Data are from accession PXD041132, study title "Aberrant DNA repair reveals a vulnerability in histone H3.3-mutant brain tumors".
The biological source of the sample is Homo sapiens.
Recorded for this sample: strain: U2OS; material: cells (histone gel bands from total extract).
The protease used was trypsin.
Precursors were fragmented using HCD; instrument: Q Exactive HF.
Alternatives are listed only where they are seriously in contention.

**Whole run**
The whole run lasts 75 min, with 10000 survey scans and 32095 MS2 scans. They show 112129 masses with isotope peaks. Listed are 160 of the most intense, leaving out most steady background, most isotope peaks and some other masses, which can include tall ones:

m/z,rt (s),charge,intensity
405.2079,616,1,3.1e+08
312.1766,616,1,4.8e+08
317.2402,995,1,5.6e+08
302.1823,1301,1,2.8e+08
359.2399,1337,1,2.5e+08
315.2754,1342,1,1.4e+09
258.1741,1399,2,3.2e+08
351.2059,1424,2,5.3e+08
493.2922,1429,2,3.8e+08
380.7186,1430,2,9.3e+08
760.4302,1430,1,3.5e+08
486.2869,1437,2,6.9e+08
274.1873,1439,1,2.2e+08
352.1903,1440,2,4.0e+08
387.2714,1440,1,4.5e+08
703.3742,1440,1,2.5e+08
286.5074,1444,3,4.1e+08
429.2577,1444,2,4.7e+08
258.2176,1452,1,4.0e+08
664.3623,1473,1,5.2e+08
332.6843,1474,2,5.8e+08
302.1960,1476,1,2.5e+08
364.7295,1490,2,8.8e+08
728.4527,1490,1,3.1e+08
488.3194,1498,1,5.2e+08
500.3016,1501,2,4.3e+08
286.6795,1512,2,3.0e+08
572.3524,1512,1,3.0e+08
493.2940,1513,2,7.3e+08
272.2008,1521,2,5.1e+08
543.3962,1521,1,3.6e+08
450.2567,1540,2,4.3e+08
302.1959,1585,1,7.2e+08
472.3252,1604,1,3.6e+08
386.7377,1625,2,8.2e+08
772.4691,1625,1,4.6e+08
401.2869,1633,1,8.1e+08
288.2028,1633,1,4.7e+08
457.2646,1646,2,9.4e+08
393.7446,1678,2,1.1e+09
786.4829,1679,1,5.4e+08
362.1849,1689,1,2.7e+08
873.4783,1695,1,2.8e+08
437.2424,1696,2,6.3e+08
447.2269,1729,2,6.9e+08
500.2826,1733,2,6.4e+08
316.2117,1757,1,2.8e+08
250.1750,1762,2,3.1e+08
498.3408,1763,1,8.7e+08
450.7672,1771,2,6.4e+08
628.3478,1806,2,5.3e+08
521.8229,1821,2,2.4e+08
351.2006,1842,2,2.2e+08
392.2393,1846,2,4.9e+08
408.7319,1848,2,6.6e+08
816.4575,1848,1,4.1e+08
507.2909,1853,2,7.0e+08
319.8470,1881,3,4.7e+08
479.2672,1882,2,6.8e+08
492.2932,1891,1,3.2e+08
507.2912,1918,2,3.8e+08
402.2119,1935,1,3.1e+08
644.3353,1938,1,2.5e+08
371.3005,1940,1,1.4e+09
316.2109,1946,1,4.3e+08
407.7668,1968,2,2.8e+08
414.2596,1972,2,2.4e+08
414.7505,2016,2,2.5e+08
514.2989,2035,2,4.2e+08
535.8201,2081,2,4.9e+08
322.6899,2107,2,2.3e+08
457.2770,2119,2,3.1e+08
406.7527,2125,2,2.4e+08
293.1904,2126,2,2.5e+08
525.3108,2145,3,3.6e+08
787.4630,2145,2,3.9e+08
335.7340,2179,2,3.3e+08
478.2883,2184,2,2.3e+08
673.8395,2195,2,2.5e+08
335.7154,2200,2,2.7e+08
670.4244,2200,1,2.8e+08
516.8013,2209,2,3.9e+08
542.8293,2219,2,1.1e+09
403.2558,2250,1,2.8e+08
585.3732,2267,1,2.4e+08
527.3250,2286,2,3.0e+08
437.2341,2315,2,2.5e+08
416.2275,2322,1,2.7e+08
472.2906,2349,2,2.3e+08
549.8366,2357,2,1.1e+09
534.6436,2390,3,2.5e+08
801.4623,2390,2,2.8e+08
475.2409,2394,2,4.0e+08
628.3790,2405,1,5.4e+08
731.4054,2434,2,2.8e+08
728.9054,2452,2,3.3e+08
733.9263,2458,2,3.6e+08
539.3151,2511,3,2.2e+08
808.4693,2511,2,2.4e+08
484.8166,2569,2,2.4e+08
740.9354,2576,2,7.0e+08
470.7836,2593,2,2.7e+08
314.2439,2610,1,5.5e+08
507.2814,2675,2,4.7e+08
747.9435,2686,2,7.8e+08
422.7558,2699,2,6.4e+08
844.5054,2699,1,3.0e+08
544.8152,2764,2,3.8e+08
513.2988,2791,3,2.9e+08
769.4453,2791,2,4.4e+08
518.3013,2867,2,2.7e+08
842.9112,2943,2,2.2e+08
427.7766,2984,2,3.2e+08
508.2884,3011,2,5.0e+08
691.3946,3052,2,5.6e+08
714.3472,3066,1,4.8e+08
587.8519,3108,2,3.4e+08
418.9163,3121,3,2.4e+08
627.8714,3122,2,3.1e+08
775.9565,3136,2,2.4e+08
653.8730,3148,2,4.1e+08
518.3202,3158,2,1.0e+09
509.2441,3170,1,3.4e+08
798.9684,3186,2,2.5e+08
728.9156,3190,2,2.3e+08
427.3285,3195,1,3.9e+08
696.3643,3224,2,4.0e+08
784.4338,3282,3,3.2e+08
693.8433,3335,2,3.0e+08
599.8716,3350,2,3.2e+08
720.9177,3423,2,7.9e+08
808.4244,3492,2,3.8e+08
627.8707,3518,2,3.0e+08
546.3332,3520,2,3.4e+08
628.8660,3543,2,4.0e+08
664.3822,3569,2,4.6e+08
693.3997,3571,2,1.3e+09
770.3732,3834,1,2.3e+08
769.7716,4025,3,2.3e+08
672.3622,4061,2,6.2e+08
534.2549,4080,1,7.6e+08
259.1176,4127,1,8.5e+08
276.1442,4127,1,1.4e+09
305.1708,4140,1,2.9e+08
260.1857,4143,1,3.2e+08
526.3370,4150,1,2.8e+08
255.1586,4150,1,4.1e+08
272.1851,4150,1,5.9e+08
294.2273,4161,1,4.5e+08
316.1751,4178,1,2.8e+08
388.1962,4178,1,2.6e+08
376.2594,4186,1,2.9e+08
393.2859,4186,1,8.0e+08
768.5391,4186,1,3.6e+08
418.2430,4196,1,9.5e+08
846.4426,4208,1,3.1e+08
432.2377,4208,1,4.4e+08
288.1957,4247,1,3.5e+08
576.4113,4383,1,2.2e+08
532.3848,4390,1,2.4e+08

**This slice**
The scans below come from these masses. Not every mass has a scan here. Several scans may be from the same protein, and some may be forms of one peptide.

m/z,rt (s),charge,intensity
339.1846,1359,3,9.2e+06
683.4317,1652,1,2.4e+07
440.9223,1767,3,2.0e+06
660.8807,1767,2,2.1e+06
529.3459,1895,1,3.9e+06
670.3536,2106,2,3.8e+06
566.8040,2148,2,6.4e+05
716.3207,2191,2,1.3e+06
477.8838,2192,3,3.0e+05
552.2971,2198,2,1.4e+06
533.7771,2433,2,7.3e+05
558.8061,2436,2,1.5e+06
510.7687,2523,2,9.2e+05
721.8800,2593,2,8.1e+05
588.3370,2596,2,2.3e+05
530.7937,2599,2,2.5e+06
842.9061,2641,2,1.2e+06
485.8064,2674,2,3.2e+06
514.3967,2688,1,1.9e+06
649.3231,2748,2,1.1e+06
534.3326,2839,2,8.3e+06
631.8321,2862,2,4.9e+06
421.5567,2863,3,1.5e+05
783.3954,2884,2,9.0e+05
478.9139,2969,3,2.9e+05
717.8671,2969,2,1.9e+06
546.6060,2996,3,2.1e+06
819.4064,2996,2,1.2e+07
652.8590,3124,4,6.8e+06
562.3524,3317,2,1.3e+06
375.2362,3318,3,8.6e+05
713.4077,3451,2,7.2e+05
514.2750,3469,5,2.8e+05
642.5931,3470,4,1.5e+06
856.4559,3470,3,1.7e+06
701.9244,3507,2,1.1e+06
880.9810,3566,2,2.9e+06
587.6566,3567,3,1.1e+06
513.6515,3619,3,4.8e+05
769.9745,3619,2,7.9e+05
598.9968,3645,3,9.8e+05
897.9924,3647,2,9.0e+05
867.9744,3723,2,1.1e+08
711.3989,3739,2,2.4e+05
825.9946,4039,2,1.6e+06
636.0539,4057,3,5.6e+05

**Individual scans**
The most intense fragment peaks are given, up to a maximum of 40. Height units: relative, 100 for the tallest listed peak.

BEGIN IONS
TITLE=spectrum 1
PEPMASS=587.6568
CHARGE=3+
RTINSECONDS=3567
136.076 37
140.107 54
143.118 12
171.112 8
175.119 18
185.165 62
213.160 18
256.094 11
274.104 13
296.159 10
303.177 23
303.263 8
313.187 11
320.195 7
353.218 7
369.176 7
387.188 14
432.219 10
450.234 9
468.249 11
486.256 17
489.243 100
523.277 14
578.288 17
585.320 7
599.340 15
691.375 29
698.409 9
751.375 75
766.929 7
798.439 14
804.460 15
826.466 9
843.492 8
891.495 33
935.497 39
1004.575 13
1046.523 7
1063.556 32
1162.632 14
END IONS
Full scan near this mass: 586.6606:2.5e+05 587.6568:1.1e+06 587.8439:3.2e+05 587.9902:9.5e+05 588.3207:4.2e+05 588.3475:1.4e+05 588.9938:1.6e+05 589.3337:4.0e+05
Identified fragments:
175.119 → y1 +R
303.177 → y3 +GA
432.219 → y4 +E
489.243 → y5 +G
751.375 → y7 +YV
935.497 → y8 +K(prop)
468.249 → y8(2+)
1063.556 → y9 +Q
1162.632 → y10 +V
213.160 → b2 +VI
486.256 → b5 +GSE
599.340 → b6 +L
698.409 → b7 +V
826.466 → b8 +Q
1046.523 → y9-NH3
523.277 → y9-H2O(2+)
185.165 → a2
143.118 → internal-IG-CO
171.112 → internal-IG
256.094 → internal-GSE-H2O
274.104 → internal-GSE
313.187 → internal-QK(prop)
387.188 → internal-IGSE
136.076 → imm. Y
Top hit: VIGSELVQK(prop)YVGEGAR
ID confidence: 0.90
Other contenders: -
From: 26S proteasome regulatory subunit 7 (PSMC2, P35998)

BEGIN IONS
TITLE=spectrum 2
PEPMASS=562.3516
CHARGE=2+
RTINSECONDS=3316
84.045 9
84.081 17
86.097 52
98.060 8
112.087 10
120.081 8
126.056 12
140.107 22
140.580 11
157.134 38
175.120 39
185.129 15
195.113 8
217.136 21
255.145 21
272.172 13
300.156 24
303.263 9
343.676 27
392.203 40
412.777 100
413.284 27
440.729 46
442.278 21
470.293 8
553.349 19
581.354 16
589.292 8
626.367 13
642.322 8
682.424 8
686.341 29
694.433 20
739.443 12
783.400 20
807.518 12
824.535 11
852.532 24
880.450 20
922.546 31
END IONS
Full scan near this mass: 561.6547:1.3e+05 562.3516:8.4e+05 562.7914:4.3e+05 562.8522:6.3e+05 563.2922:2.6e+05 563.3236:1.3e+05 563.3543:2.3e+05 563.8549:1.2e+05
Identified fragments:
175.120 → y1 +R
272.172 → y2 +P
442.278 → y4 +GL
412.777 → y7(2+) +LLR
470.293 → y8(2+) +D
185.129 → b2 +AL
300.156 → b3 +D
682.424 → b6 +LLR
739.443 → b7 +G
852.532 → b8 +L
255.145 → y2-NH3
581.354 → y5-NH3
694.433 → y6-NH3
807.518 → y7-NH3
922.546 → y8-NH3
157.134 → a2
824.535 → a8
553.349 → p-H2O(2+)
86.097 → imm. L/I
112.087 → imm. R-NH3
Top hit: ALDLLRGLPR
ID confidence: 0.99
Other contenders: -
From: Large ribosomal subunit protein uL15m (MRPL15, Q9P015)

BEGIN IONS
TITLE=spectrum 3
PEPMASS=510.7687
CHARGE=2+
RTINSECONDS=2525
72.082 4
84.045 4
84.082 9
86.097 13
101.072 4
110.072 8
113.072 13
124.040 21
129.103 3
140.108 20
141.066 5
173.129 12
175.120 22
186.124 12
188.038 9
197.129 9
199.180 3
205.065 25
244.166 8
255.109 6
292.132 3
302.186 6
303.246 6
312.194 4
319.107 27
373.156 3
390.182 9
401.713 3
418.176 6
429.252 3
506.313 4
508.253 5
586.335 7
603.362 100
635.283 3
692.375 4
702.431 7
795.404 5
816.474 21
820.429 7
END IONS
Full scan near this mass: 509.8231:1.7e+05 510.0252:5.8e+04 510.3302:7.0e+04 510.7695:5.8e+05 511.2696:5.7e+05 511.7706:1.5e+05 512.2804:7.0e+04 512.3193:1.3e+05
Identified fragments:
175.120 → y1 +R
506.313 → y3 +FK(prop)
603.362 → y4 +P
302.186 → y4(2+)
702.431 → y5 +V
816.474 → y6 +N
205.065 → b2 +GM(ox)
319.107 → b3 +N
418.176 → b4 +V
586.335 → y4-NH3
141.066 → b2-CH4SO
255.109 → b3-CH4SO
390.182 → a4
197.129 → internal-VP
429.252 → internal-PFK(prop)
72.082 → imm. V
Top hit: GM(ox)NVPFK(prop)R
ID confidence: 0.90
Other contenders: -
From: Ragulator complex protein LAMTOR4 (LAMTOR4, Q0VGL1)

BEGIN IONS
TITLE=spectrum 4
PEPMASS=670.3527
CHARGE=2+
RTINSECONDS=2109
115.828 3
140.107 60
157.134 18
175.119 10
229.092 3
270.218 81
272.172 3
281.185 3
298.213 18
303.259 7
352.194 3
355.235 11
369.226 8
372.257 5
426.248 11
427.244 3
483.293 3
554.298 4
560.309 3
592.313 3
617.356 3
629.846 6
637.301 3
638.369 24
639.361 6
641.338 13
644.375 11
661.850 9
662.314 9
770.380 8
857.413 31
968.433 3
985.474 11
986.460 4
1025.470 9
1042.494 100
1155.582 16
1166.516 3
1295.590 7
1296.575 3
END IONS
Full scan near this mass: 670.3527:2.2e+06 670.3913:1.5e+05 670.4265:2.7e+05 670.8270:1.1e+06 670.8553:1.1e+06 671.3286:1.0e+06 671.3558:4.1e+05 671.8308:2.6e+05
Identified fragments:
175.119 → y1 +R
272.172 → y2 +P
369.226 → y3 +P
426.248 → y4 +G
641.338 → y6 +SQ
770.380 → y7 +E
857.413 → y8 +S
985.474 → y9 +Q
1042.494 → y10 +G
1155.582 → y11 +L
298.213 → b2 +K(prop)L
355.235 → b3 +G
483.293 → b4 +Q
352.194 → y3-NH3
1025.470 → y10-NH3
281.185 → b2-NH3
157.134 → a1
270.218 → a2
Top hit: K(prop)LGQSESQGPPR
ID confidence: 0.80
Other contenders: (prop)-KLGQSESQGPPR (confidence 0.10)
The peaks do not settle the modification site.
From: 26S proteasome non-ATPase regulatory subunit 9 (PSMD9, O00233)

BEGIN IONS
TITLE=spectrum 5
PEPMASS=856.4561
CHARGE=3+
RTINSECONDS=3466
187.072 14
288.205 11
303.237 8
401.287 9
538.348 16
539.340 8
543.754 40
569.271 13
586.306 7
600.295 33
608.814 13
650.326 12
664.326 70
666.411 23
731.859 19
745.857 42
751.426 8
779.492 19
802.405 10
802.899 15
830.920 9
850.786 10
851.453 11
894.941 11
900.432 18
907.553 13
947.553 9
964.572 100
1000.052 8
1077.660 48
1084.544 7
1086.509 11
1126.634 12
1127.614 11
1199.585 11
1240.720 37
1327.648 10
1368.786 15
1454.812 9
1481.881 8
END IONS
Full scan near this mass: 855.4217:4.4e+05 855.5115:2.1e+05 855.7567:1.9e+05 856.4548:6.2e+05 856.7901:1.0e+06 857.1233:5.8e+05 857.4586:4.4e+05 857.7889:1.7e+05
Identified fragments:
288.205 → y2 +LR
401.287 → y3 +I
538.348 → y4 +H
666.411 → y5 +Q
779.492 → y6 +I
907.553 → y7 +Q
964.572 → y8 +G
1077.660 → y9 +L
539.340 → y9(2+)
1240.720 → y10 +Y
1368.786 → y11 +Q
1481.881 → y12 +L
1000.052 → y17(2+)
1126.634 → y19(2+) +PR
751.426 → y19(3+)
187.072 → b2 +DA
569.271 → b5 +EPR
900.432 → b8 +PPH
1086.509 → b10 +GE
543.754 → b10(2+)
1199.585 → b11 +L
600.295 → b11(2+)
1327.648 → b12 +Q
664.326 → b12(2+)
745.857 → b13(2+) +Y
802.405 → b14(2+) +L
830.920 → b15(2+) +G
894.941 → b16(2+) +Q
947.553 → y8-NH3
850.786 → p-NH3(3+)
Top hit: DAEPRPPHGELQYLGQIQHILR
ID confidence: 0.99
Other contenders: -
From: Thymidylate synthase (TYMS, P04818)

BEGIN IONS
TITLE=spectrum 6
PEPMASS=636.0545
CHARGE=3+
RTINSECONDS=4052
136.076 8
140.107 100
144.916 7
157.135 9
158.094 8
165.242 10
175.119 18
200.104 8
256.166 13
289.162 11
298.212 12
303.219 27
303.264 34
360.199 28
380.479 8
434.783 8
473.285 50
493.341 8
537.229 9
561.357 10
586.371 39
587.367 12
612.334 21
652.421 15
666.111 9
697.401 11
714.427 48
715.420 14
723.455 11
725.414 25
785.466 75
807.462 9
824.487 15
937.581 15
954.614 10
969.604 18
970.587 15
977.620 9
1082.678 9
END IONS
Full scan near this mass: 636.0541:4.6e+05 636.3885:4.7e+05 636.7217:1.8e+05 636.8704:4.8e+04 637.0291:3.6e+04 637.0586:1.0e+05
Identified fragments:
175.119 → y1 +R
289.162 → y3 +GG
360.199 → y4 +A
473.285 → y5 +L
586.371 → y6 +I
714.427 → y7 +Q
785.466 → y8 +A
1082.678 → y10 +LK(prop)
612.334 → b5
725.414 → b6 +I
824.487 → b7 +V
937.581 → b8 +L
561.357 → b9(2+) +K(prop)
158.094 → y1-NH3
697.401 → y7-NH3
807.462 → b7-NH3
200.104 → internal-AQ
256.166 → internal-AK(prop)
298.212 → internal-LK(prop)
Top hit: LNAK(prop)EIVLK(prop)AQILAGGR
ID confidence: 0.80
Other contenders: -
From: Succinate--CoA ligase [GDP-forming] subunit beta, mitochondrial (SUCLG2, Q96I99), if the peptide is right

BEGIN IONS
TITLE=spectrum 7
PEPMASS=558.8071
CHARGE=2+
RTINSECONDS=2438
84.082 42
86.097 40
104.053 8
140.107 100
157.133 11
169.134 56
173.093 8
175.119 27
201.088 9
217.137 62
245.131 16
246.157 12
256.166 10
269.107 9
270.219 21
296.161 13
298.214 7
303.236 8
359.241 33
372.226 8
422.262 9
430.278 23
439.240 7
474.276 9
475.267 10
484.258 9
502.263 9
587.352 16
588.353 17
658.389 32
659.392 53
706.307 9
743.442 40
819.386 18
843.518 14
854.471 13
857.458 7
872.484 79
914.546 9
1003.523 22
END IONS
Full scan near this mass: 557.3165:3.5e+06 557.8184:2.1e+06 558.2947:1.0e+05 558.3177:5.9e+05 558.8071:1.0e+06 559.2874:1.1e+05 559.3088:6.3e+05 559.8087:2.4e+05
Identified fragments:
175.119 → y1 +R
246.157 → y2 +A
430.278 → y3 +K(prop)
743.442 → y5 +K(prop)E
372.226 → y5(2+)
872.484 → y6 +E
1003.523 → y7 +M
502.263 → y7(2+)
245.131 → b2 +LM
854.471 → y6-H2O
217.137 → a2
86.097 → imm. L/I
104.053 → imm. M
Top hit: LMEK(prop)EK(prop)AR
ID confidence: 0.90
Other contenders: -
From: 3-ketoacyl-CoA thiolase, peroxisomal (ACAA1, P09110)

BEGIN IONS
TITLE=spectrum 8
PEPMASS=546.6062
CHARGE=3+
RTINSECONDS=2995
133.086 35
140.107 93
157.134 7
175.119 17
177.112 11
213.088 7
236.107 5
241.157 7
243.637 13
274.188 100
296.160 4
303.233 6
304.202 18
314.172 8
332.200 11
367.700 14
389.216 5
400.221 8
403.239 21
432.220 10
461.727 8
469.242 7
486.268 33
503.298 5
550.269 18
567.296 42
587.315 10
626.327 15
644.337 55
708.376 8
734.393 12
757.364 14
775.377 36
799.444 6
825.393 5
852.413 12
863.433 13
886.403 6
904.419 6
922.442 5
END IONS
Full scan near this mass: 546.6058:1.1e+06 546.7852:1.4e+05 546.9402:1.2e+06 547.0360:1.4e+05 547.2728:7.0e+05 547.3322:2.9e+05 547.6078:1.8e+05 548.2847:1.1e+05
Identified fragments:
175.119 → y1 +R
274.188 → y2 +V
389.216 → y3 +D
486.268 → y4 +P
243.637 → y4(2+)
587.315 → y5 +T
644.337 → y6 +G
775.377 → y7 +M
904.419 → y8 +E
332.200 → b2 +(prop)-KF
403.239 → b3 +A
550.269 → b4 +M(ox)
734.393 → b5 +K(prop)
367.700 → b5(2+)
863.433 → b6 +E
432.220 → b6(2+)
469.242 → y4-NH3
626.327 → y6-H2O
757.364 → y7-H2O
886.403 → y8-H2O
157.134 → a1
304.202 → a2
213.088 → internal-PD
296.160 → internal-K(prop)E-H2O
314.172 → internal-K(prop)E
Top hit: (prop)-KFAM(ox)K(prop)EMGTPDVR
ID confidence: 0.60
Other contenders: K(prop)FAM(ox)K(prop)EMGTPDVR (confidence 0.25)
The peaks do not settle the modification site.
From: Large ribosomal subunit protein eL31 (RPL31, P62899)

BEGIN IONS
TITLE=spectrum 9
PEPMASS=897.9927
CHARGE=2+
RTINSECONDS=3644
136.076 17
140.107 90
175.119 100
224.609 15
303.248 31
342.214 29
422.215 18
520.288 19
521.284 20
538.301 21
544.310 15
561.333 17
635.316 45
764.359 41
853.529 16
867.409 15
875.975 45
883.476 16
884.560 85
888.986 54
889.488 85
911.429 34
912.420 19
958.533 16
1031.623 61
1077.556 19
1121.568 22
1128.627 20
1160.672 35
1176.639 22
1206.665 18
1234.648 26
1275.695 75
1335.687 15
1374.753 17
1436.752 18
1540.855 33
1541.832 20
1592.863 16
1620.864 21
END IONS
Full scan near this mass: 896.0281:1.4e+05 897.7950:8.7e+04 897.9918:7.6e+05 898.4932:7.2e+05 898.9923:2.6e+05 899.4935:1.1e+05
Identified fragments:
175.119 → y1 +R
561.333 → y4 +TTK(prop)
884.560 → y7 +PLL
1031.623 → y8 +F
1160.672 → y9 +E
1275.695 → y10 +D
520.288 → b4
635.316 → b5 +D
764.359 → b6 +E
911.429 → b7 +F
1121.568 → b9 +PL
1234.648 → b10 +L
1335.687 → b11 +T
1436.752 → b12 +T
1620.864 → b13 +K(prop)
342.214 → y2-NH3
544.310 → y4-NH3
1592.863 → a13
888.986 → p-H2O(2+)
889.488 → p-NH3(2+)
136.076 → imm. Y
Top hit: YSLRDEFPLLTTK(prop)R
ID confidence: 0.90
Other contenders: -
From: Thymidylate synthase (TYMS, P04818)

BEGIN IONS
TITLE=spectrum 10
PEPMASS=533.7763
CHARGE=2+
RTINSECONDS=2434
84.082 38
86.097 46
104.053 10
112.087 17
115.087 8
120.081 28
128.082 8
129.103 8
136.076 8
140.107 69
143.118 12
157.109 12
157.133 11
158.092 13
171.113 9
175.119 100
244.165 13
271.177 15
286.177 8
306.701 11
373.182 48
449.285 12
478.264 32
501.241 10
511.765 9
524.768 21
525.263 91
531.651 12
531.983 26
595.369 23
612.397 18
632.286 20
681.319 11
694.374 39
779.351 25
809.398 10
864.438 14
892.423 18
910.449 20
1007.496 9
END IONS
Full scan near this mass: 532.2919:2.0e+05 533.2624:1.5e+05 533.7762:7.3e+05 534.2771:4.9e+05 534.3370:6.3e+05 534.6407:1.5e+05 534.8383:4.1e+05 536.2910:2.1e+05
Identified fragments:
175.119 → y1 +R
694.374 → y5
809.398 → y6 +D
910.449 → y7 +T
373.182 → b3 +RTD
501.241 → b4 +Q
632.286 → b5 +M
779.351 → b6 +F
892.423 → b7 +L
157.109 → y1-H2O
158.092 → y1-NH3
271.177 → y2-NH3
864.438 → a7
524.768 → p-H2O(2+)
525.263 → p-NH3(2+)
86.097 → imm. L/I
104.053 → imm. M
112.087 → imm. R-NH3
120.081 → imm. F
Top hit: RTDQMFLR
ID confidence: 0.99
Other contenders: -
From: Protein phosphatase 1F (PPM1F, P49593)

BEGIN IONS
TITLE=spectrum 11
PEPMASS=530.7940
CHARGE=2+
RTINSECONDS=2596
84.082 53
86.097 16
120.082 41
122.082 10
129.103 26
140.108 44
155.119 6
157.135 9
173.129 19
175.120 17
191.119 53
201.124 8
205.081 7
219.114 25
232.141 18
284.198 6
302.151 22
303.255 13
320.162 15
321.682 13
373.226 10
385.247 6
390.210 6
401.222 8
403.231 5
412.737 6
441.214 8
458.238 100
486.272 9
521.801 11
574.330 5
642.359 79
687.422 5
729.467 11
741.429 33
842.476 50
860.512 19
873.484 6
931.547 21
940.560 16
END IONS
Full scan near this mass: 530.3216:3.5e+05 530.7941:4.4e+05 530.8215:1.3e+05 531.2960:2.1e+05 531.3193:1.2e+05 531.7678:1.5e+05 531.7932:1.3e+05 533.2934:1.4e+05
Identified fragments:
175.120 → y1 +R
232.141 → y2 +G
458.238 → y4 +PE
642.359 → y5 +K(prop)
321.682 → y5(2+)
741.429 → y6 +V
842.476 → y7 +T
219.114 → b2 +AF
320.162 → b3 +T
441.214 → y4-NH3
412.737 → y7-H2O(2+)
486.272 → y8-H2O(2+)
302.151 → b3-H2O
401.222 → b4-H2O
191.119 → a2
173.129 → internal-TV-CO
201.124 → internal-TV
284.198 → internal-VK(prop)
385.247 → internal-TVK(prop)
120.082 → imm. F
Top hit: AFTVK(prop)PEGR
ID confidence: 0.90
Other contenders: -
From: RUS family member 1 (RUSF1, Q96GQ5)

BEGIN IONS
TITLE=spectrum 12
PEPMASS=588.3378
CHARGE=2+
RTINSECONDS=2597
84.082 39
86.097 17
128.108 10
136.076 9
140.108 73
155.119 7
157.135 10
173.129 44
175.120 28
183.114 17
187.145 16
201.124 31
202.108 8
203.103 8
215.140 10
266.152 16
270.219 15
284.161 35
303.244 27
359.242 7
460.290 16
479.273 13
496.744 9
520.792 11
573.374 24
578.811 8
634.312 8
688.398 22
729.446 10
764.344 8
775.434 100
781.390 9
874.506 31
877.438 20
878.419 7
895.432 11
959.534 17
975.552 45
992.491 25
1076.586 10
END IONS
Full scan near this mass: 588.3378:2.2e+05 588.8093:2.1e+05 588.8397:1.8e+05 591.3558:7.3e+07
Identified fragments:
175.120 → y1 +R
359.242 → y2 +K(prop)
460.290 → y3 +T
573.374 → y4 +L
688.398 → y5 +D
775.434 → y6 +S
874.506 → y7 +V
975.552 → y8 +T
201.124 → b2 +VT
479.273 → y8-H2O(2+)
183.114 → b2-H2O
284.161 → b3-H2O
173.129 → a2
187.145 → internal-LT-CO
203.103 → internal-TT
215.140 → internal-LT
86.097 → imm. L/I
Top hit: VTTVSDLTK(prop)R
ID confidence: 0.90
Other contenders: -
From: Signal-regulatory protein gamma (SIRPG, Q9P1W8) (or a close relative)

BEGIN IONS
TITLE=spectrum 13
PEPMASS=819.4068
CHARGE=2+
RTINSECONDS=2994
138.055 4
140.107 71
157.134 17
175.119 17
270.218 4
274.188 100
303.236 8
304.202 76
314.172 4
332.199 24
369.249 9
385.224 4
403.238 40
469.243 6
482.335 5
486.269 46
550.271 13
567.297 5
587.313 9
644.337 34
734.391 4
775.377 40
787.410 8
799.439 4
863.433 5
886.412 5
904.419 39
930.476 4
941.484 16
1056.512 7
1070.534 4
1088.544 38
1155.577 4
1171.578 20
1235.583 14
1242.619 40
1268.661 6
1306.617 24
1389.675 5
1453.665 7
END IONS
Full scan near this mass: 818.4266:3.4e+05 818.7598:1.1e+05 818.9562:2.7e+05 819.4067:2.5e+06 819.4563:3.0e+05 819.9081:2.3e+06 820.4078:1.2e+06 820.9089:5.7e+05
Identified fragments:
175.119 → y1 +R
274.188 → y2 +V
486.269 → y4 +PD
587.313 → y5 +T
644.337 → y6 +G
775.377 → y7 +M
904.419 → y8 +E
1088.544 → y9 +K(prop)
1235.583 → y10 +M(ox)
1306.617 → y11 +A
332.199 → b2 +K(prop)F
403.238 → b3 +A
550.271 → b4 +M(ox)
734.391 → b5 +K(prop)
863.433 → b6 +E
469.243 → y4-NH3
886.412 → y8-H2O
1070.534 → y9-H2O
1171.578 → y10-CH4SO
1242.619 → y11-CH4SO
385.224 → b3-H2O
799.439 → b6-CH4SO
930.476 → b7-CH4SO
157.134 → a1
304.202 → a2
787.410 → p-CH4SO(2+)
314.172 → internal-K(prop)E
Top hit: K(prop)FAM(ox)K(prop)EMGTPDVR
ID confidence: 0.85
Other contenders: (prop)-KFAM(ox)K(prop)EMGTPDVR (confidence 0.05)
The peaks do not settle the modification site.
From: Large ribosomal subunit protein eL31 (RPL31, P62899)

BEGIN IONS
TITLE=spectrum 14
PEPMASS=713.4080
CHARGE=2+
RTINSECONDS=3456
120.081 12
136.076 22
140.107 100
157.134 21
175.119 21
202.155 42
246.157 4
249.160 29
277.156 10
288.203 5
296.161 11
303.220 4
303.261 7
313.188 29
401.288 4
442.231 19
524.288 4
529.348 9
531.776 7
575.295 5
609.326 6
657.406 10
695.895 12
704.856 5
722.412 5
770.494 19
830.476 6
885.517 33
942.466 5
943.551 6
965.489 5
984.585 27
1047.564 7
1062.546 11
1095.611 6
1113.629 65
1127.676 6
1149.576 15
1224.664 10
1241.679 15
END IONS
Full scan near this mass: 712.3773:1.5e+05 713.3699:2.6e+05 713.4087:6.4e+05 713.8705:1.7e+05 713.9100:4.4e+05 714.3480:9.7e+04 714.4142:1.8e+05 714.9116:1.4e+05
Identified fragments:
175.119 → y1 +R
288.203 → y2 +I
401.288 → y3 +L
529.348 → y4 +Q
657.406 → y5 +Q
770.494 → y6 +L
885.517 → y7 +D
984.585 → y8 +V
1113.629 → y9 +E
1241.679 → y10 +Q
313.188 → b2 +K(prop)Q
442.231 → b3 +E
1095.611 → y9-H2O
1224.664 → y10-NH3
296.161 → b2-NH3
157.134 → a1
Top hit: K(prop)QEVDLQQLIR
ID confidence: 0.90
Other contenders: -
From: Gasdermin-E (GSDME, O60443)

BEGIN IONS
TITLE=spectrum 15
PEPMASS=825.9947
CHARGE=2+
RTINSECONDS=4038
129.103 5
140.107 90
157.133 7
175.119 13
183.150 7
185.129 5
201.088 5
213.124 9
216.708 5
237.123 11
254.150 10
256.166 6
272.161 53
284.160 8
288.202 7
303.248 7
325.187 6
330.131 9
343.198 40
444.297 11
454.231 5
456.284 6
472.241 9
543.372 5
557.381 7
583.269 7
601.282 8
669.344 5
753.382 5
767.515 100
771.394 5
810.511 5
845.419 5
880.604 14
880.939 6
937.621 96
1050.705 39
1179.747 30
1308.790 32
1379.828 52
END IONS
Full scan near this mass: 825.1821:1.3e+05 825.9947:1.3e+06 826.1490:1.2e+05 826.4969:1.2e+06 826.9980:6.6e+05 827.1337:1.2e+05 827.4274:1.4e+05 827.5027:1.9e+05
Identified fragments:
175.119 → y1 +R
288.202 → y2 +L
444.297 → y4 +GV
557.381 → y5 +L
767.515 → y7 +PI
880.604 → y8 +L
937.621 → y9 +G
1050.705 → y10 +L
1179.747 → y11 +E
1308.790 → y12 +E
1379.828 → y13 +A
272.161 → b2 +SK(prop)
343.198 → b3 +A
472.241 → b4 +E
601.282 → b5 +E
771.394 → b7 +LG
254.150 → b2-H2O
325.187 → b3-H2O
454.231 → b4-H2O
583.269 → b5-H2O
753.382 → b7-H2O
201.088 → internal-AE
256.166 → internal-K(prop)A
330.131 → internal-AEE
Top hit: SK(prop)AEELGLPILGVLR
ID confidence: 0.90
Other contenders: -
From: 3-ketoacyl-CoA thiolase, peroxisomal (ACAA1, P09110)

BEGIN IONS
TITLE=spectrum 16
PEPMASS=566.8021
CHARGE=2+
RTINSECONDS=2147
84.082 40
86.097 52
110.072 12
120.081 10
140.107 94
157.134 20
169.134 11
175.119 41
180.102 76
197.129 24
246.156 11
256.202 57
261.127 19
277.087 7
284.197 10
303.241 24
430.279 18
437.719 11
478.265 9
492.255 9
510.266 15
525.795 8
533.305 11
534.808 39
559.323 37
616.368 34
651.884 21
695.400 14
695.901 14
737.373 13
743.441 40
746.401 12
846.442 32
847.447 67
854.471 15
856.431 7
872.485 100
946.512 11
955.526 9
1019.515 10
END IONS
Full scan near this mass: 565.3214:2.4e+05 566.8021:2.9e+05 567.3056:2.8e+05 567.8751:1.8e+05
Compared with scan 7, the neutral mass is about 15.99 Da heavier. Recurring here: that scan's y1, y2, y3, y5 and y6. Shifted by that mass, divided by the ion's charge: that scan's b2 to 261.127, y7 to 1019.515, y7(2+) to 510.266.
Identified fragments:
175.119 → y1 +R
246.156 → y2 +A
430.279 → y3 +K(prop)
559.323 → y4 +E
743.441 → y5 +K(prop)
872.485 → y6 +E
1019.515 → y7 +M(ox)
510.266 → y7(2+)
261.127 → b2 +LM(ox)
854.471 → y6-H2O
955.526 → y7-CH4SO
478.265 → y7-CH4SO(2+)
197.129 → b2-CH4SO
534.808 → p-CH4SO(2+)
86.097 → imm. L/I
Top hit: LM(ox)EK(prop)EK(prop)AR
ID confidence: 0.90
Other contenders: -
From: 3-ketoacyl-CoA thiolase, peroxisomal (ACAA1, P09110)

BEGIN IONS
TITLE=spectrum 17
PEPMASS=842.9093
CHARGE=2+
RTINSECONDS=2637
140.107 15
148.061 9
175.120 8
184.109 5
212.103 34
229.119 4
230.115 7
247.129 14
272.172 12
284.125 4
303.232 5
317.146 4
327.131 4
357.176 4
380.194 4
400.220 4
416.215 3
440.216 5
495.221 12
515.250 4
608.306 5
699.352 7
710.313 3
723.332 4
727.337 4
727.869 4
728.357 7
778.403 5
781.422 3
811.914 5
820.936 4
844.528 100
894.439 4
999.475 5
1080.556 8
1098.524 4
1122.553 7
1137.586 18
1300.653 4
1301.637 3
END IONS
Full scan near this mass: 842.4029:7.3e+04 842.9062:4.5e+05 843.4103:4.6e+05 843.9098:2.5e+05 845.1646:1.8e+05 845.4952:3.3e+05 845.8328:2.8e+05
Identified fragments:
148.061 → y1 +E
247.129 → y2 +V
229.119 → b2 +ID
440.216 → b4 +PN
608.306 → b6 +PA
723.332 → b7 +D
1122.553 → b10 +SQK(prop)
357.176 → y3-H2O
Top hit: IDPNPADSQK(prop)STQVE
ID confidence: 0.40
Other contenders: -
From: TIP41-like protein (TIPRL, O75663), if the peptide is right

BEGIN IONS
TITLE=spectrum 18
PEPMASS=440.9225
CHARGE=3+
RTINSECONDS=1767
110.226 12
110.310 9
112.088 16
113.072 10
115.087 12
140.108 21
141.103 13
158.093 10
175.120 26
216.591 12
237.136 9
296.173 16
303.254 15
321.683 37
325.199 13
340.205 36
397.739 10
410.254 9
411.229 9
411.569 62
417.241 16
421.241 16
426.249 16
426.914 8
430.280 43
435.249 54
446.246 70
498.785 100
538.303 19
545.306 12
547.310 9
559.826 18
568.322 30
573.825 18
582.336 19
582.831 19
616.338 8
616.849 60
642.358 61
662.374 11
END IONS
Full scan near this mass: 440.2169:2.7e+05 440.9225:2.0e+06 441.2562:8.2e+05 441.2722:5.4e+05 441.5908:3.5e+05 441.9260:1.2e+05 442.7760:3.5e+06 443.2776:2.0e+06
Identified fragments:
175.120 → y1 +R
430.280 → y3 +K(prop)A
545.306 → y4 +D
642.358 → y5 +P
321.683 → y5(2+)
498.785 → y8(2+) +PTR
417.241 → y10(3+) +PR
325.199 → b3 +APR
340.205 → b6(2+) +PTR
446.246 → b8(2+) +PD
538.303 → b9(2+) +K(prop)
573.825 → b10(2+) +A
158.093 → y1-NH3
568.322 → y9-NH3(2+)
616.849 → y10-NH3(2+)
662.374 → b6-NH3
141.103 → a2
435.249 → p-NH3(3+)
112.088 → imm. R-NH3
Top hit: APRPTRPDK(prop)AR
ID confidence: 0.90
Other contenders: -
From: Large ribosomal subunit protein eL15 (RPL15, P61313)

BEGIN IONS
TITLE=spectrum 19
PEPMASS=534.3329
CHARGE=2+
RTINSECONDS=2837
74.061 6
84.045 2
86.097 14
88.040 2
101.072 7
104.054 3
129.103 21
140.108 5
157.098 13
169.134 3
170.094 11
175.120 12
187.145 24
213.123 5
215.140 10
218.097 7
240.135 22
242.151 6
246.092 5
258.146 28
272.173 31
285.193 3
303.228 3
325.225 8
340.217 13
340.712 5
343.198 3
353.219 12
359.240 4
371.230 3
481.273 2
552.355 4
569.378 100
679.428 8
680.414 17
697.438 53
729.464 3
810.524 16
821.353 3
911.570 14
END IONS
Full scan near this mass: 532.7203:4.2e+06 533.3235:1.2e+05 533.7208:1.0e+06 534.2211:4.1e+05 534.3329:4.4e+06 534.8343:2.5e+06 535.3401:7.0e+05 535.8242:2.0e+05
Identified fragments:
175.120 → y1 +R
359.240 → y2 +K(prop)
569.378 → y4 +PL
285.193 → y4(2+)
697.438 → y5 +Q
810.524 → y6 +I
911.570 → y7 +T
157.098 → b2 +GV
258.146 → b3 +T
371.230 → b4 +I
552.355 → y4-NH3
680.414 → y5-NH3
340.712 → y5-NH3(2+)
240.135 → b3-H2O
353.219 → b4-H2O
481.273 → b5-H2O
129.103 → a2
187.145 → internal-TI-CO
215.140 → internal-TI
242.151 → internal-IQ
343.198 → internal-TIQ
74.061 → imm. T
84.045 → imm. Q-NH3
86.097 → imm. L/I
101.072 → imm. Q
Top hit: GVTIQPLK(prop)R
ID confidence: 0.90
Other contenders: -
From: Large ribosomal subunit protein uL15m (MRPL15, Q9P015)

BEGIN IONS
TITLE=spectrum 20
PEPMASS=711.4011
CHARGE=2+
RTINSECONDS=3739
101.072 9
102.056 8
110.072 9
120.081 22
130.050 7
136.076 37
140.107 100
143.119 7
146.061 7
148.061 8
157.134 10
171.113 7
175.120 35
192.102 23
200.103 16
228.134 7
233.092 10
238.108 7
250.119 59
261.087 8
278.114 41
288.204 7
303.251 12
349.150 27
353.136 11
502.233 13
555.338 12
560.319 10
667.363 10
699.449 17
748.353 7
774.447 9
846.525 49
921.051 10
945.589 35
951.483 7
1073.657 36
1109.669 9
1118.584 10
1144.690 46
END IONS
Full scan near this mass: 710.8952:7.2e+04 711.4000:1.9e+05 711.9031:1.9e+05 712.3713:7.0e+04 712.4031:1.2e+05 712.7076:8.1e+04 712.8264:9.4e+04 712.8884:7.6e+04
Identified fragments:
175.120 → y1 +R
288.204 → y2 +I
699.449 → y5 +NK(prop)L
846.525 → y6 +F
945.589 → y7 +V
1073.657 → y8 +Q
1144.690 → y9 +A
278.114 → b2 +NY
349.150 → b3 +A
261.087 → b2-NH3
250.119 → a2
200.103 → internal-AQ
228.134 → internal-QV
101.072 → imm. Q
120.081 → imm. F
136.076 → imm. Y
Top hit: NYAQVFNK(prop)LIR
ID confidence: 0.90
Other contenders: -
From: eIF5-mimic protein 1 (BZW2, Q9Y6E2)

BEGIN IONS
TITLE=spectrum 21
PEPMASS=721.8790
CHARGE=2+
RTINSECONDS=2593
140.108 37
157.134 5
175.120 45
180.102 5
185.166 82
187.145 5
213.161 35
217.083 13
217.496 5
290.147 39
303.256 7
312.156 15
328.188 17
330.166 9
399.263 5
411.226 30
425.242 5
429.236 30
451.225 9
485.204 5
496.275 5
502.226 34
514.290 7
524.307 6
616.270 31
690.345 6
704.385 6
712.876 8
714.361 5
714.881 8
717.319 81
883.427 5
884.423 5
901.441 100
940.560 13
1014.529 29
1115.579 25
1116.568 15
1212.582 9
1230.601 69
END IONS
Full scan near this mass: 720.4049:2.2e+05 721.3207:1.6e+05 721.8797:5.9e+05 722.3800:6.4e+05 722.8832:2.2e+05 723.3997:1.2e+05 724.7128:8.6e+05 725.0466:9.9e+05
Identified fragments:
175.120 → y1 +R
290.147 → y2 +D
502.226 → y4 +PD
616.270 → y5 +N
717.319 → y6 +T
901.441 → y7 +K(prop)
451.225 → y7(2+)
1014.529 → y8 +I
1115.579 → y9 +T
1230.601 → y10 +D
213.161 → b2 +VI
328.188 → b3 +D
429.236 → b4 +T
485.204 → y4-NH3
883.427 → y7-H2O
884.423 → y7-NH3
1212.582 → y10-H2O
411.226 → b4-H2O
524.307 → b5-H2O
185.166 → a2
712.876 → p-H2O(2+)
217.083 → internal-DT
312.156 → internal-IDT-H2O
330.166 → internal-IDT
399.263 → internal-TIK(prop)
514.290 → internal-DTIK(prop)
Top hit: VIDTIK(prop)TNPDDR
ID confidence: 0.90
Other contenders: -
From: Thymidylate synthase (TYMS, P04818)

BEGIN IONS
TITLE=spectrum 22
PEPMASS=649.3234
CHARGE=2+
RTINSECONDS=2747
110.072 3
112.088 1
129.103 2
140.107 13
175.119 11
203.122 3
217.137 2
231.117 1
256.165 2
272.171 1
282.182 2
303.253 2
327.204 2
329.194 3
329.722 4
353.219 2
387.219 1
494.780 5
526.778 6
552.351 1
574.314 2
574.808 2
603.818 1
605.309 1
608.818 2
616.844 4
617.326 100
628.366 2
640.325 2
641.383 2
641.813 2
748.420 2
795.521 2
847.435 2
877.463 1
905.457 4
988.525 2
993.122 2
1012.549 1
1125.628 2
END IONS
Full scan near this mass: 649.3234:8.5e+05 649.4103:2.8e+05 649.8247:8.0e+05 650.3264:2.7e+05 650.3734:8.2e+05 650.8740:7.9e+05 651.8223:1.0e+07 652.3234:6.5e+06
Identified fragments:
175.119 → y1 +R
231.117 → b2 +MV
387.219 → b3 +R
905.457 → b7
329.194 → y3-CH4SO
605.309 → y5-CH4SO
847.435 → y7-CH4SO
574.808 → y9-H2O(2+)
203.122 → a2
877.463 → a7
617.326 → p-CH4SO(2+)
640.325 → p-H2O(2+)
112.088 → imm. R-NH3
Top hit: MVRELFEM(ox)AR
ID confidence: 0.90
Other contenders: -
From: 26S proteasome regulatory subunit 7 (PSMC2, P35998)

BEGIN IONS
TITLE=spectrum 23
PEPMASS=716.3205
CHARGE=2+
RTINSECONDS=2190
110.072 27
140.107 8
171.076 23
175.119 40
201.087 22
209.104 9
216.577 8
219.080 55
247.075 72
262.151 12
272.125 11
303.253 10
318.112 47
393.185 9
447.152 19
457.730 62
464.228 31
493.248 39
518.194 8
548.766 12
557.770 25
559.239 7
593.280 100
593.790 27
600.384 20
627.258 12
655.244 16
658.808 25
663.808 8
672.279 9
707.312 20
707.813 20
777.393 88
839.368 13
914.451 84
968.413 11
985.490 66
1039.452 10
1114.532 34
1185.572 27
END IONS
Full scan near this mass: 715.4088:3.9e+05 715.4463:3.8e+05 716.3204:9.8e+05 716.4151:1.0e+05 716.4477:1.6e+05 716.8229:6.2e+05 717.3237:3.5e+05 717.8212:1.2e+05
Identified fragments:
175.119 → y1 +R
262.151 → y2 +S
464.228 → y4 +AM
777.393 → y6 +K(prop)E
914.451 → y7 +H
457.730 → y7(2+)
985.490 → y8 +A
493.248 → y8(2+)
1114.532 → y9 +E
557.770 → y9(2+)
1185.572 → y10 +A
658.808 → y11(2+) +M
247.075 → b2 +DM
318.112 → b3 +A
447.152 → b4 +E
518.194 → b5 +A
655.244 → b6 +H
839.368 → b7 +K(prop)
968.413 → b8 +E
1039.452 → b9 +A
548.766 → y9-H2O(2+)
219.080 → a2
627.258 → a6
707.312 → p-H2O(2+)
707.813 → p-NH3(2+)
201.087 → internal-AE
209.104 → internal-AH
272.125 → internal-AEA
110.072 → imm. H
Top hit: DMAEAHK(prop)EAMSR
ID confidence: 0.90
Other contenders: -
From: 26S proteasome non-ATPase regulatory subunit 9 (PSMD9, O00233)

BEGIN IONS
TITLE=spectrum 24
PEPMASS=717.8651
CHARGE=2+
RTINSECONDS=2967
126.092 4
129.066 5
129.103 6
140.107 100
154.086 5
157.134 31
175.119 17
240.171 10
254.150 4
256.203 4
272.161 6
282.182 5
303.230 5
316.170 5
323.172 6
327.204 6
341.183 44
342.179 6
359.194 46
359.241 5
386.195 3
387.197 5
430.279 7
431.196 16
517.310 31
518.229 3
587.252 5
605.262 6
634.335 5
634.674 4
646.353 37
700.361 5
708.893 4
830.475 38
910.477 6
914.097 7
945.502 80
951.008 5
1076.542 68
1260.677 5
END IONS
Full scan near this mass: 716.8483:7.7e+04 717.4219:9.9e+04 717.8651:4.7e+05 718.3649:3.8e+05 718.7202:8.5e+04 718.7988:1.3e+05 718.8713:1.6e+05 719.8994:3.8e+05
Identified fragments:
175.119 → y1 +R
359.241 → y2 +K(prop)
430.279 → y3 +A
517.310 → y4 +S
646.353 → y5 +E
830.475 → y7 +LA
945.502 → y8 +D
1076.542 → y9 +M
359.194 → b3 +SSK(prop)
605.262 → b5 +MD
700.361 → y6-NH3
341.183 → b3-H2O
587.252 → b5-H2O
254.150 → internal-SK(prop)-H2O
272.161 → internal-SK(prop)
316.170 → internal-K(prop)M
431.196 → internal-K(prop)MD
518.229 → internal-SK(prop)MD
Top hit: SSK(prop)MDLAESAK(prop)R
ID confidence: 0.90
Other contenders: -
From: Elongator complex protein 4 (ELP4, Q96EB1)

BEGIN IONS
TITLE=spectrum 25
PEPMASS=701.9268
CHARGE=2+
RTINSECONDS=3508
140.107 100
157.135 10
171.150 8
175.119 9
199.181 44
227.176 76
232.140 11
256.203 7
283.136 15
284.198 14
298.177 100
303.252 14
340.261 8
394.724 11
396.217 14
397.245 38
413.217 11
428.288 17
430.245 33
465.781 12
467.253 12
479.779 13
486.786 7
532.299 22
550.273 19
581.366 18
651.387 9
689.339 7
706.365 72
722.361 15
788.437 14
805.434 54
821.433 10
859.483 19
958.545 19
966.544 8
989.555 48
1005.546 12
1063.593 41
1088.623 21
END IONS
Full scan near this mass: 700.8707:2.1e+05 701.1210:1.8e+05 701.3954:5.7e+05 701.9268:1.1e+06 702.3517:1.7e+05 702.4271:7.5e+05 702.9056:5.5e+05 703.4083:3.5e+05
Identified fragments: nothing assigned
Top hit: no reliable match

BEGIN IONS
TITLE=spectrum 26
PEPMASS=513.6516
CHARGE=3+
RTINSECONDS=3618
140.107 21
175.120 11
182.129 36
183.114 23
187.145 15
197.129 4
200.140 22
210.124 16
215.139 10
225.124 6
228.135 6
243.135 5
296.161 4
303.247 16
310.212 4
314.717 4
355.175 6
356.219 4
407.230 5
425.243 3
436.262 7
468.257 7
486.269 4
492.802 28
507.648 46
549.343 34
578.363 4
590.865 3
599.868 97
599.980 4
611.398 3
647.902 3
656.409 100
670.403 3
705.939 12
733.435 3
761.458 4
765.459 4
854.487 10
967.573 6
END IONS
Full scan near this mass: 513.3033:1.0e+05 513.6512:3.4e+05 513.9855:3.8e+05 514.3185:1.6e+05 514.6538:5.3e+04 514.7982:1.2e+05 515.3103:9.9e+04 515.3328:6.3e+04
Identified fragments:
175.120 → y1 +R
314.717 → y4(2+) +LK(prop)R
436.262 → y6(2+) +NE
492.802 → y7(2+) +L
549.343 → y8(2+) +L
599.868 → y9(2+) +T
656.409 → y10(2+) +I
705.939 → y11(2+) +V
228.135 → b2 +QV
611.398 → y4-NH3
854.487 → y6-NH3
967.573 → y7-NH3
590.865 → y9-H2O(2+)
647.902 → y10-NH3(2+)
210.124 → b2-H2O
425.243 → b4-NH3
765.459 → b7-NH3
200.140 → a2
507.648 → p-H2O(3+)
187.145 → internal-IT-CO
197.129 → internal-IT-H2O
215.139 → internal-IT
225.124 → internal-EL-H2O
243.135 → internal-EL
Top hit: QVITLLNELK(prop)RR
ID confidence: 0.90
Other contenders: -
From: 3-ketoacyl-CoA thiolase, peroxisomal (ACAA1, P09110)

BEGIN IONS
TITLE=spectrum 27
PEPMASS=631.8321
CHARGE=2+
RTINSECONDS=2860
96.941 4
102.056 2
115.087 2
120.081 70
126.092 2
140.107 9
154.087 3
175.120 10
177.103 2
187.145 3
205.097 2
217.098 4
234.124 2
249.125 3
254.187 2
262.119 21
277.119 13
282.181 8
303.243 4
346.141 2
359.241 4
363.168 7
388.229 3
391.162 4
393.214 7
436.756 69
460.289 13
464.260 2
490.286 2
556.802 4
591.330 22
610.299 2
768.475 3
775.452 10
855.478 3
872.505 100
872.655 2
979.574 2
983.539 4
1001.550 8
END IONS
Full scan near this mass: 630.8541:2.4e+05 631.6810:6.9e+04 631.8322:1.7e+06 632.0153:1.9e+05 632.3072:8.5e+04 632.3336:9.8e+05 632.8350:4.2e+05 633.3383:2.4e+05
Identified fragments:
175.120 → y1 +R
359.241 → y2 +K(prop)
460.289 → y3 +T
591.330 → y4 +M
775.452 → y5 +K(prop)
388.229 → y5(2+)
872.505 → y6 +P
436.756 → y6(2+)
1001.550 → y7 +E
262.119 → b3 +GGF
391.162 → b4 +E
855.478 → y6-NH3
983.539 → y7-H2O
234.124 → a3
363.168 → a4
177.103 → internal-GF-CO
205.097 → internal-GF
249.125 → internal-FE-CO
254.187 → internal-PK(prop)-CO
277.119 → internal-FE
282.181 → internal-PK(prop)
102.056 → imm. E
120.081 → imm. F
Top hit: GGFEPK(prop)MTK(prop)R
ID confidence: 0.90
Other contenders: -
From: Mitochondrial import inner membrane translocase subunit TIM14 (DNAJC19, Q96DA6)

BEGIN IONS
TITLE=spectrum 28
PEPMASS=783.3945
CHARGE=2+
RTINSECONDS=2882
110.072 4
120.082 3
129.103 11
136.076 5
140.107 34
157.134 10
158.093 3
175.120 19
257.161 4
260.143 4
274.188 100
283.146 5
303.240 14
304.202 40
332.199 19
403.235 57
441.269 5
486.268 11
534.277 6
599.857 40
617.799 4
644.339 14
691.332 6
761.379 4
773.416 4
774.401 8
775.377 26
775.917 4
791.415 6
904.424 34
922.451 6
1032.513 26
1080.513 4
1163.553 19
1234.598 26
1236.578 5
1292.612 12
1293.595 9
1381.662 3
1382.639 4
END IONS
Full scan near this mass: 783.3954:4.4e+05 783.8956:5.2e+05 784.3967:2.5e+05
Against scan 13, the neutral mass is about 72.02 Da lighter. Shared peaks include scan 13's b2, b3, y1, y2, y4, y6, y7 and y8. Shifted by that mass: scan 13's b6 to 791.415, y10 to 1163.553, y11 to 1234.598.
Identified fragments:
175.120 → y1 +R
274.188 → y2 +V
486.268 → y4 +PD
644.339 → y6 +GT
775.377 → y7 +M
904.424 → y8 +E
1032.513 → y9 +K
1163.553 → y10 +M
1234.598 → y11 +A
617.799 → y11(2+)
1381.662 → y12 +F
691.332 → y12(2+)
332.199 → b2 +K(prop)F
403.235 → b3 +A
534.277 → b4 +M
791.415 → b6 +KE
922.451 → b7 +M
1080.513 → b9 +GT
1292.612 → b11 +PD
158.093 → y1-NH3
257.161 → y2-NH3
773.416 → b6-H2O
157.134 → a1
304.202 → a2
774.401 → p-H2O(2+)
260.143 → internal-MK
120.082 → imm. F
Top hit: K(prop)FAMKEMGTPDVR
ID confidence: 0.85
Other contenders: (prop)-KFAMKEMGTPDVR (confidence 0.05)
The peaks do not settle the modification site.
From: Large ribosomal subunit protein eL31 (RPL31, P62899)

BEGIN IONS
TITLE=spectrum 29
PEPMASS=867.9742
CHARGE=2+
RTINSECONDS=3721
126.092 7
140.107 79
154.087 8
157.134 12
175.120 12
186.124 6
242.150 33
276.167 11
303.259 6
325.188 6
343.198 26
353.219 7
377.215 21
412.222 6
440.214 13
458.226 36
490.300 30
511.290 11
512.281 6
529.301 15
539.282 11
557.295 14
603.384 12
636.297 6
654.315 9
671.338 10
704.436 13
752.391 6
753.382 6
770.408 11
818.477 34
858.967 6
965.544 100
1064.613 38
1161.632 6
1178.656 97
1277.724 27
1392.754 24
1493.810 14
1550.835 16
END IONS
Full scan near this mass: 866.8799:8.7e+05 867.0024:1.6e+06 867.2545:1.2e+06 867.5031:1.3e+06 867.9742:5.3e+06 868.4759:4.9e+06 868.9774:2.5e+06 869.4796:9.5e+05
Identified fragments:
175.120 → y1 +R
276.167 → y2 +T
377.215 → y3 +T
490.300 → y4 +L
603.384 → y5 +I
704.436 → y6 +T
818.477 → y7 +N
965.544 → y8 +F
1064.613 → y9 +V
1178.656 → y10 +N
1277.724 → y11 +V
1392.754 → y12 +D
1493.810 → y13 +T
1550.835 → y14 +G
242.150 → b2 +K(prop)G
343.198 → b3 +T
458.226 → b4 +D
557.295 → b5 +V
671.338 → b6 +N
770.408 → b7 +V
1161.632 → y10-NH3
325.188 → b3-H2O
440.214 → b4-H2O
539.282 → b5-H2O
654.315 → b6-NH3
752.391 → b7-H2O
753.382 → b7-NH3
157.134 → a1
529.301 → a5
858.967 → p-H2O(2+)
Top hit: K(prop)GTDVNVFNTILTTR
ID confidence: 0.80
Other contenders: (prop)-KGTDVNVFNTILTTR (confidence 0.10)
The peaks do not settle the modification site.
From: Annexin A1 (ANXA1, P04083)

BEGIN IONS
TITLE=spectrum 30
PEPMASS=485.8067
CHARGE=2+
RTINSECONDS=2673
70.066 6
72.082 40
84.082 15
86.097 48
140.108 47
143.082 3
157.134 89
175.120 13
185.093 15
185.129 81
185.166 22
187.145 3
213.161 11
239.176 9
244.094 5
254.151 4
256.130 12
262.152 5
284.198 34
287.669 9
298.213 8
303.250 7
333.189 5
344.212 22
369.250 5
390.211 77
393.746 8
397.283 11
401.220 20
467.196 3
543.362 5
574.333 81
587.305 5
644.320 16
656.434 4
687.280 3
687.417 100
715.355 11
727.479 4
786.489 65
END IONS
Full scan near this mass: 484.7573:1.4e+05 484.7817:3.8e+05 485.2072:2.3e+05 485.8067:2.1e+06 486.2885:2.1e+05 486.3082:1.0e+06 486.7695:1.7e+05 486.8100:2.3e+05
Identified fragments:
175.120 → y1 +R
262.152 → y2 +S
333.189 → y3 +A
390.211 → y4 +G
574.333 → y5 +K(prop)
287.669 → y5(2+)
687.417 → y6 +L
344.212 → y6(2+)
786.489 → y7 +V
393.746 → y7(2+)
185.129 → b2 +AL
284.198 → b3 +V
397.283 → b4 +L
157.134 → a2
185.166 → internal-LV-CO
213.161 → internal-LV
298.213 → internal-LK(prop)
72.082 → imm. V
86.097 → imm. L/I
Top hit: ALVLK(prop)GASR
ID confidence: 0.90
Other contenders: -
From: NF-kappa-B inhibitor epsilon (NFKBIE, O00221)

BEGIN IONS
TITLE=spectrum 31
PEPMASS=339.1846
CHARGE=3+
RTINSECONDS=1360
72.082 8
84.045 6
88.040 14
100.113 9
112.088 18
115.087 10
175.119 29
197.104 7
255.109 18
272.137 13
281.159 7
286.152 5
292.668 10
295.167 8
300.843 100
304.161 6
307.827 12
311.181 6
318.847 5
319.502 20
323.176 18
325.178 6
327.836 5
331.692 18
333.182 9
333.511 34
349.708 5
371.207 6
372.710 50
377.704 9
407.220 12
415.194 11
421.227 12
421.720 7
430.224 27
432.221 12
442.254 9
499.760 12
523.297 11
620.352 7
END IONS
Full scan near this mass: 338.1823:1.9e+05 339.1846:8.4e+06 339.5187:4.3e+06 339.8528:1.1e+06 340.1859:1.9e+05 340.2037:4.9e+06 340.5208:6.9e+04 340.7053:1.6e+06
Identified fragments:
175.119 → y1 +R
304.161 → y2 +E
432.221 → y3 +Q
323.176 → y5(2+) +GR
372.710 → y6(2+) +V
300.843 → y7(3+) +R
272.137 → b2 +DR
371.207 → b3 +V
292.668 → b5(2+) +GR
286.152 → y2-H2O
415.194 → y3-NH3
255.109 → b2-NH3
88.040 → a1
333.182 → p-H2O(3+)
333.511 → p-NH3(3+)
72.082 → imm. V
84.045 → imm. E-H2O
112.088 → imm. R-NH3
Top hit: DRVGRQER
ID confidence: 0.99
Other contenders: -
From: RNA-binding motif protein, X chromosome (RBMX, P38159) (or a close relative)

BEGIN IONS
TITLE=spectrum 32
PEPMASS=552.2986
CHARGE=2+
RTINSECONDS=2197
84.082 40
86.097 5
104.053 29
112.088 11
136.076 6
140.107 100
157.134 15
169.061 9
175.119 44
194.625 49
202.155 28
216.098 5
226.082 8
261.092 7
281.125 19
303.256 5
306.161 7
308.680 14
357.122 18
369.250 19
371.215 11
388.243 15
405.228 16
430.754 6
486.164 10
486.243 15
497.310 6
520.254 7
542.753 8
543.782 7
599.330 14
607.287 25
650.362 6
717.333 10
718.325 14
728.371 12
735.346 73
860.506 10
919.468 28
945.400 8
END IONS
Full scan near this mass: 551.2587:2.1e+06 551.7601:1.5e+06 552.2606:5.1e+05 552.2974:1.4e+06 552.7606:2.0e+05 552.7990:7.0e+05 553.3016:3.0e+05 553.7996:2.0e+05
Identified fragments:
175.119 → y1 +R
306.161 → y2 +M
405.228 → y3 +V
520.254 → y4 +D
607.287 → y5 +S
735.346 → y6 +Q
919.468 → y7 +K(prop)
369.250 → b2 +K(prop)K(prop)
497.310 → b3 +Q
717.333 → y6-H2O
718.325 → y6-NH3
157.134 → a1
543.782 → p-NH3(2+)
216.098 → internal-QS
104.053 → imm. M
112.088 → imm. R-NH3
Top hit: K(prop)K(prop)QSDVMR
ID confidence: 0.85
Other contenders: (prop)-KK(prop)QSDVMR (confidence 0.05)
The peaks do not settle the modification site.
From: Large ribosomal subunit protein eL15 (RPL15, P61313)

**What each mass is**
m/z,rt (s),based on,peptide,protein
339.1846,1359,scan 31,DRVGRQER,RBMX (or a close relative)
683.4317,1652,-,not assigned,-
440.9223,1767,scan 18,APRPTRPDK(prop)AR,RPL15
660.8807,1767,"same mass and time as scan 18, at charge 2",APRPTRPDK(prop)AR,RPL15
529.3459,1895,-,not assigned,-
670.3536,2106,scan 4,K(prop)LGQSESQGPPR (site uncertain),PSMD9
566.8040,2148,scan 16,LM(ox)EK(prop)EK(prop)AR,ACAA1
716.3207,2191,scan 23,DMAEAHK(prop)EAMSR,PSMD9
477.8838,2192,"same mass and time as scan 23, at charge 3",DMAEAHK(prop)EAMSR,PSMD9
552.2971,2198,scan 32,K(prop)K(prop)QSDVMR (site uncertain),RPL15
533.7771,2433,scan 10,RTDQMFLR,PPM1F
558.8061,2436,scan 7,LMEK(prop)EK(prop)AR,ACAA1
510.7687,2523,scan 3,GM(ox)NVPFK(prop)R,LAMTOR4
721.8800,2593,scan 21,VIDTIK(prop)TNPDDR,TYMS
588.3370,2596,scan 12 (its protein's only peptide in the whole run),VTTVSDLTK(prop)R,SIRPG (or a close relative) (rests on one peptide)
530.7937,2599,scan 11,AFTVK(prop)PEGR,RUSF1
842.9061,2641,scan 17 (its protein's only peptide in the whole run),IDPNPADSQK(prop)STQVE (only a guess),"TIPRL, if the peptide is right (rests on one peptide)"
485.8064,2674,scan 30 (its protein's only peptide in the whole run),ALVLK(prop)GASR,NFKBIE (rests on one peptide)
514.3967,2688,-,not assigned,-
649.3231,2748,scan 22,MVRELFEM(ox)AR,PSMC2
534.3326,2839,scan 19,GVTIQPLK(prop)R,MRPL15
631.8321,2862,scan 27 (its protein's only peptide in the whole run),GGFEPK(prop)MTK(prop)R,DNAJC19 (rests on one peptide)
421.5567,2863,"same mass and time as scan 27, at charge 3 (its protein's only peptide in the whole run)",GGFEPK(prop)MTK(prop)R,DNAJC19 (rests on one peptide)
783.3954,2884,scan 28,K(prop)FAMKEMGTPDVR (site uncertain),RPL31
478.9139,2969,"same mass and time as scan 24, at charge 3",SSK(prop)MDLAESAK(prop)R,ELP4
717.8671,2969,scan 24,SSK(prop)MDLAESAK(prop)R,ELP4
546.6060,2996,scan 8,(prop)-KFAM(ox)K(prop)EMGTPDVR (site uncertain),RPL31
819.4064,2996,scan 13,K(prop)FAM(ox)K(prop)EMGTPDVR (site uncertain),RPL31
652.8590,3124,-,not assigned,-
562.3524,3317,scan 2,ALDLLRGLPR,MRPL15
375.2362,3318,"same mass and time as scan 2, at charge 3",ALDLLRGLPR,MRPL15
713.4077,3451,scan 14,K(prop)QEVDLQQLIR,GSDME
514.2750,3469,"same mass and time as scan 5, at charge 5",DAEPRPPHGELQYLGQIQHILR,TYMS
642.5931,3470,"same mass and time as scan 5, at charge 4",DAEPRPPHGELQYLGQIQHILR,TYMS
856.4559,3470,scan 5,DAEPRPPHGELQYLGQIQHILR,TYMS
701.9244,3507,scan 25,not assigned,-
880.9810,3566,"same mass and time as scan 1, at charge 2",VIGSELVQK(prop)YVGEGAR,PSMC2
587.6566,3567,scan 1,VIGSELVQK(prop)YVGEGAR,PSMC2
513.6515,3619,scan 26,QVITLLNELK(prop)RR,ACAA1
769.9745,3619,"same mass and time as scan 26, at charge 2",QVITLLNELK(prop)RR,ACAA1
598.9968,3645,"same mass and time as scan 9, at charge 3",YSLRDEFPLLTTK(prop)R,TYMS
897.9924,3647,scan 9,YSLRDEFPLLTTK(prop)R,TYMS
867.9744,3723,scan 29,K(prop)GTDVNVFNTILTTR (site uncertain),ANXA1
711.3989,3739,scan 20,NYAQVFNK(prop)LIR,BZW2
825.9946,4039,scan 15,SK(prop)AEELGLPILGVLR,ACAA1
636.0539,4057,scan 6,LNAK(prop)EIVLK(prop)AQILAGGR (uncertain),"SUCLG2, if the peptide is right"

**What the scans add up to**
- Scans 1 and 22: 2 peptides of 26S proteasome regulatory subunit 7 (PSMC2, P35998). These scans cover residues 240-265 of its 433 residues.
- Scans 2 and 19: 2 peptides of Large ribosomal subunit protein uL15m (MRPL15, Q9P015). These scans cover residues 12-21 and 126-134 of its 296 residues.
- Scans 4 and 23: 2 peptides of 26S proteasome non-ATPase regulatory subunit 9 (PSMD9, O00233). These scans cover residues 111-134 of its 223 residues.
- Scans 5, 9 and 21: 3 peptides of Thymidylate synthase (TYMS, P04818). These scans cover residues 21-42, 65-78 and 164-175 of its 313 residues.
- Scans 7, 15, 16 and 26: 3 peptides of 3-ketoacyl-CoA thiolase, peroxisomal (ACAA1, P09110). These scans cover residues 168-175, 291-305 and 386-397 of its 424 residues.
- Scans 18 and 32: 2 peptides of Large ribosomal subunit protein eL15 (RPL15, P61313). These scans cover residues 13-20 and 39-49 of its 204 residues.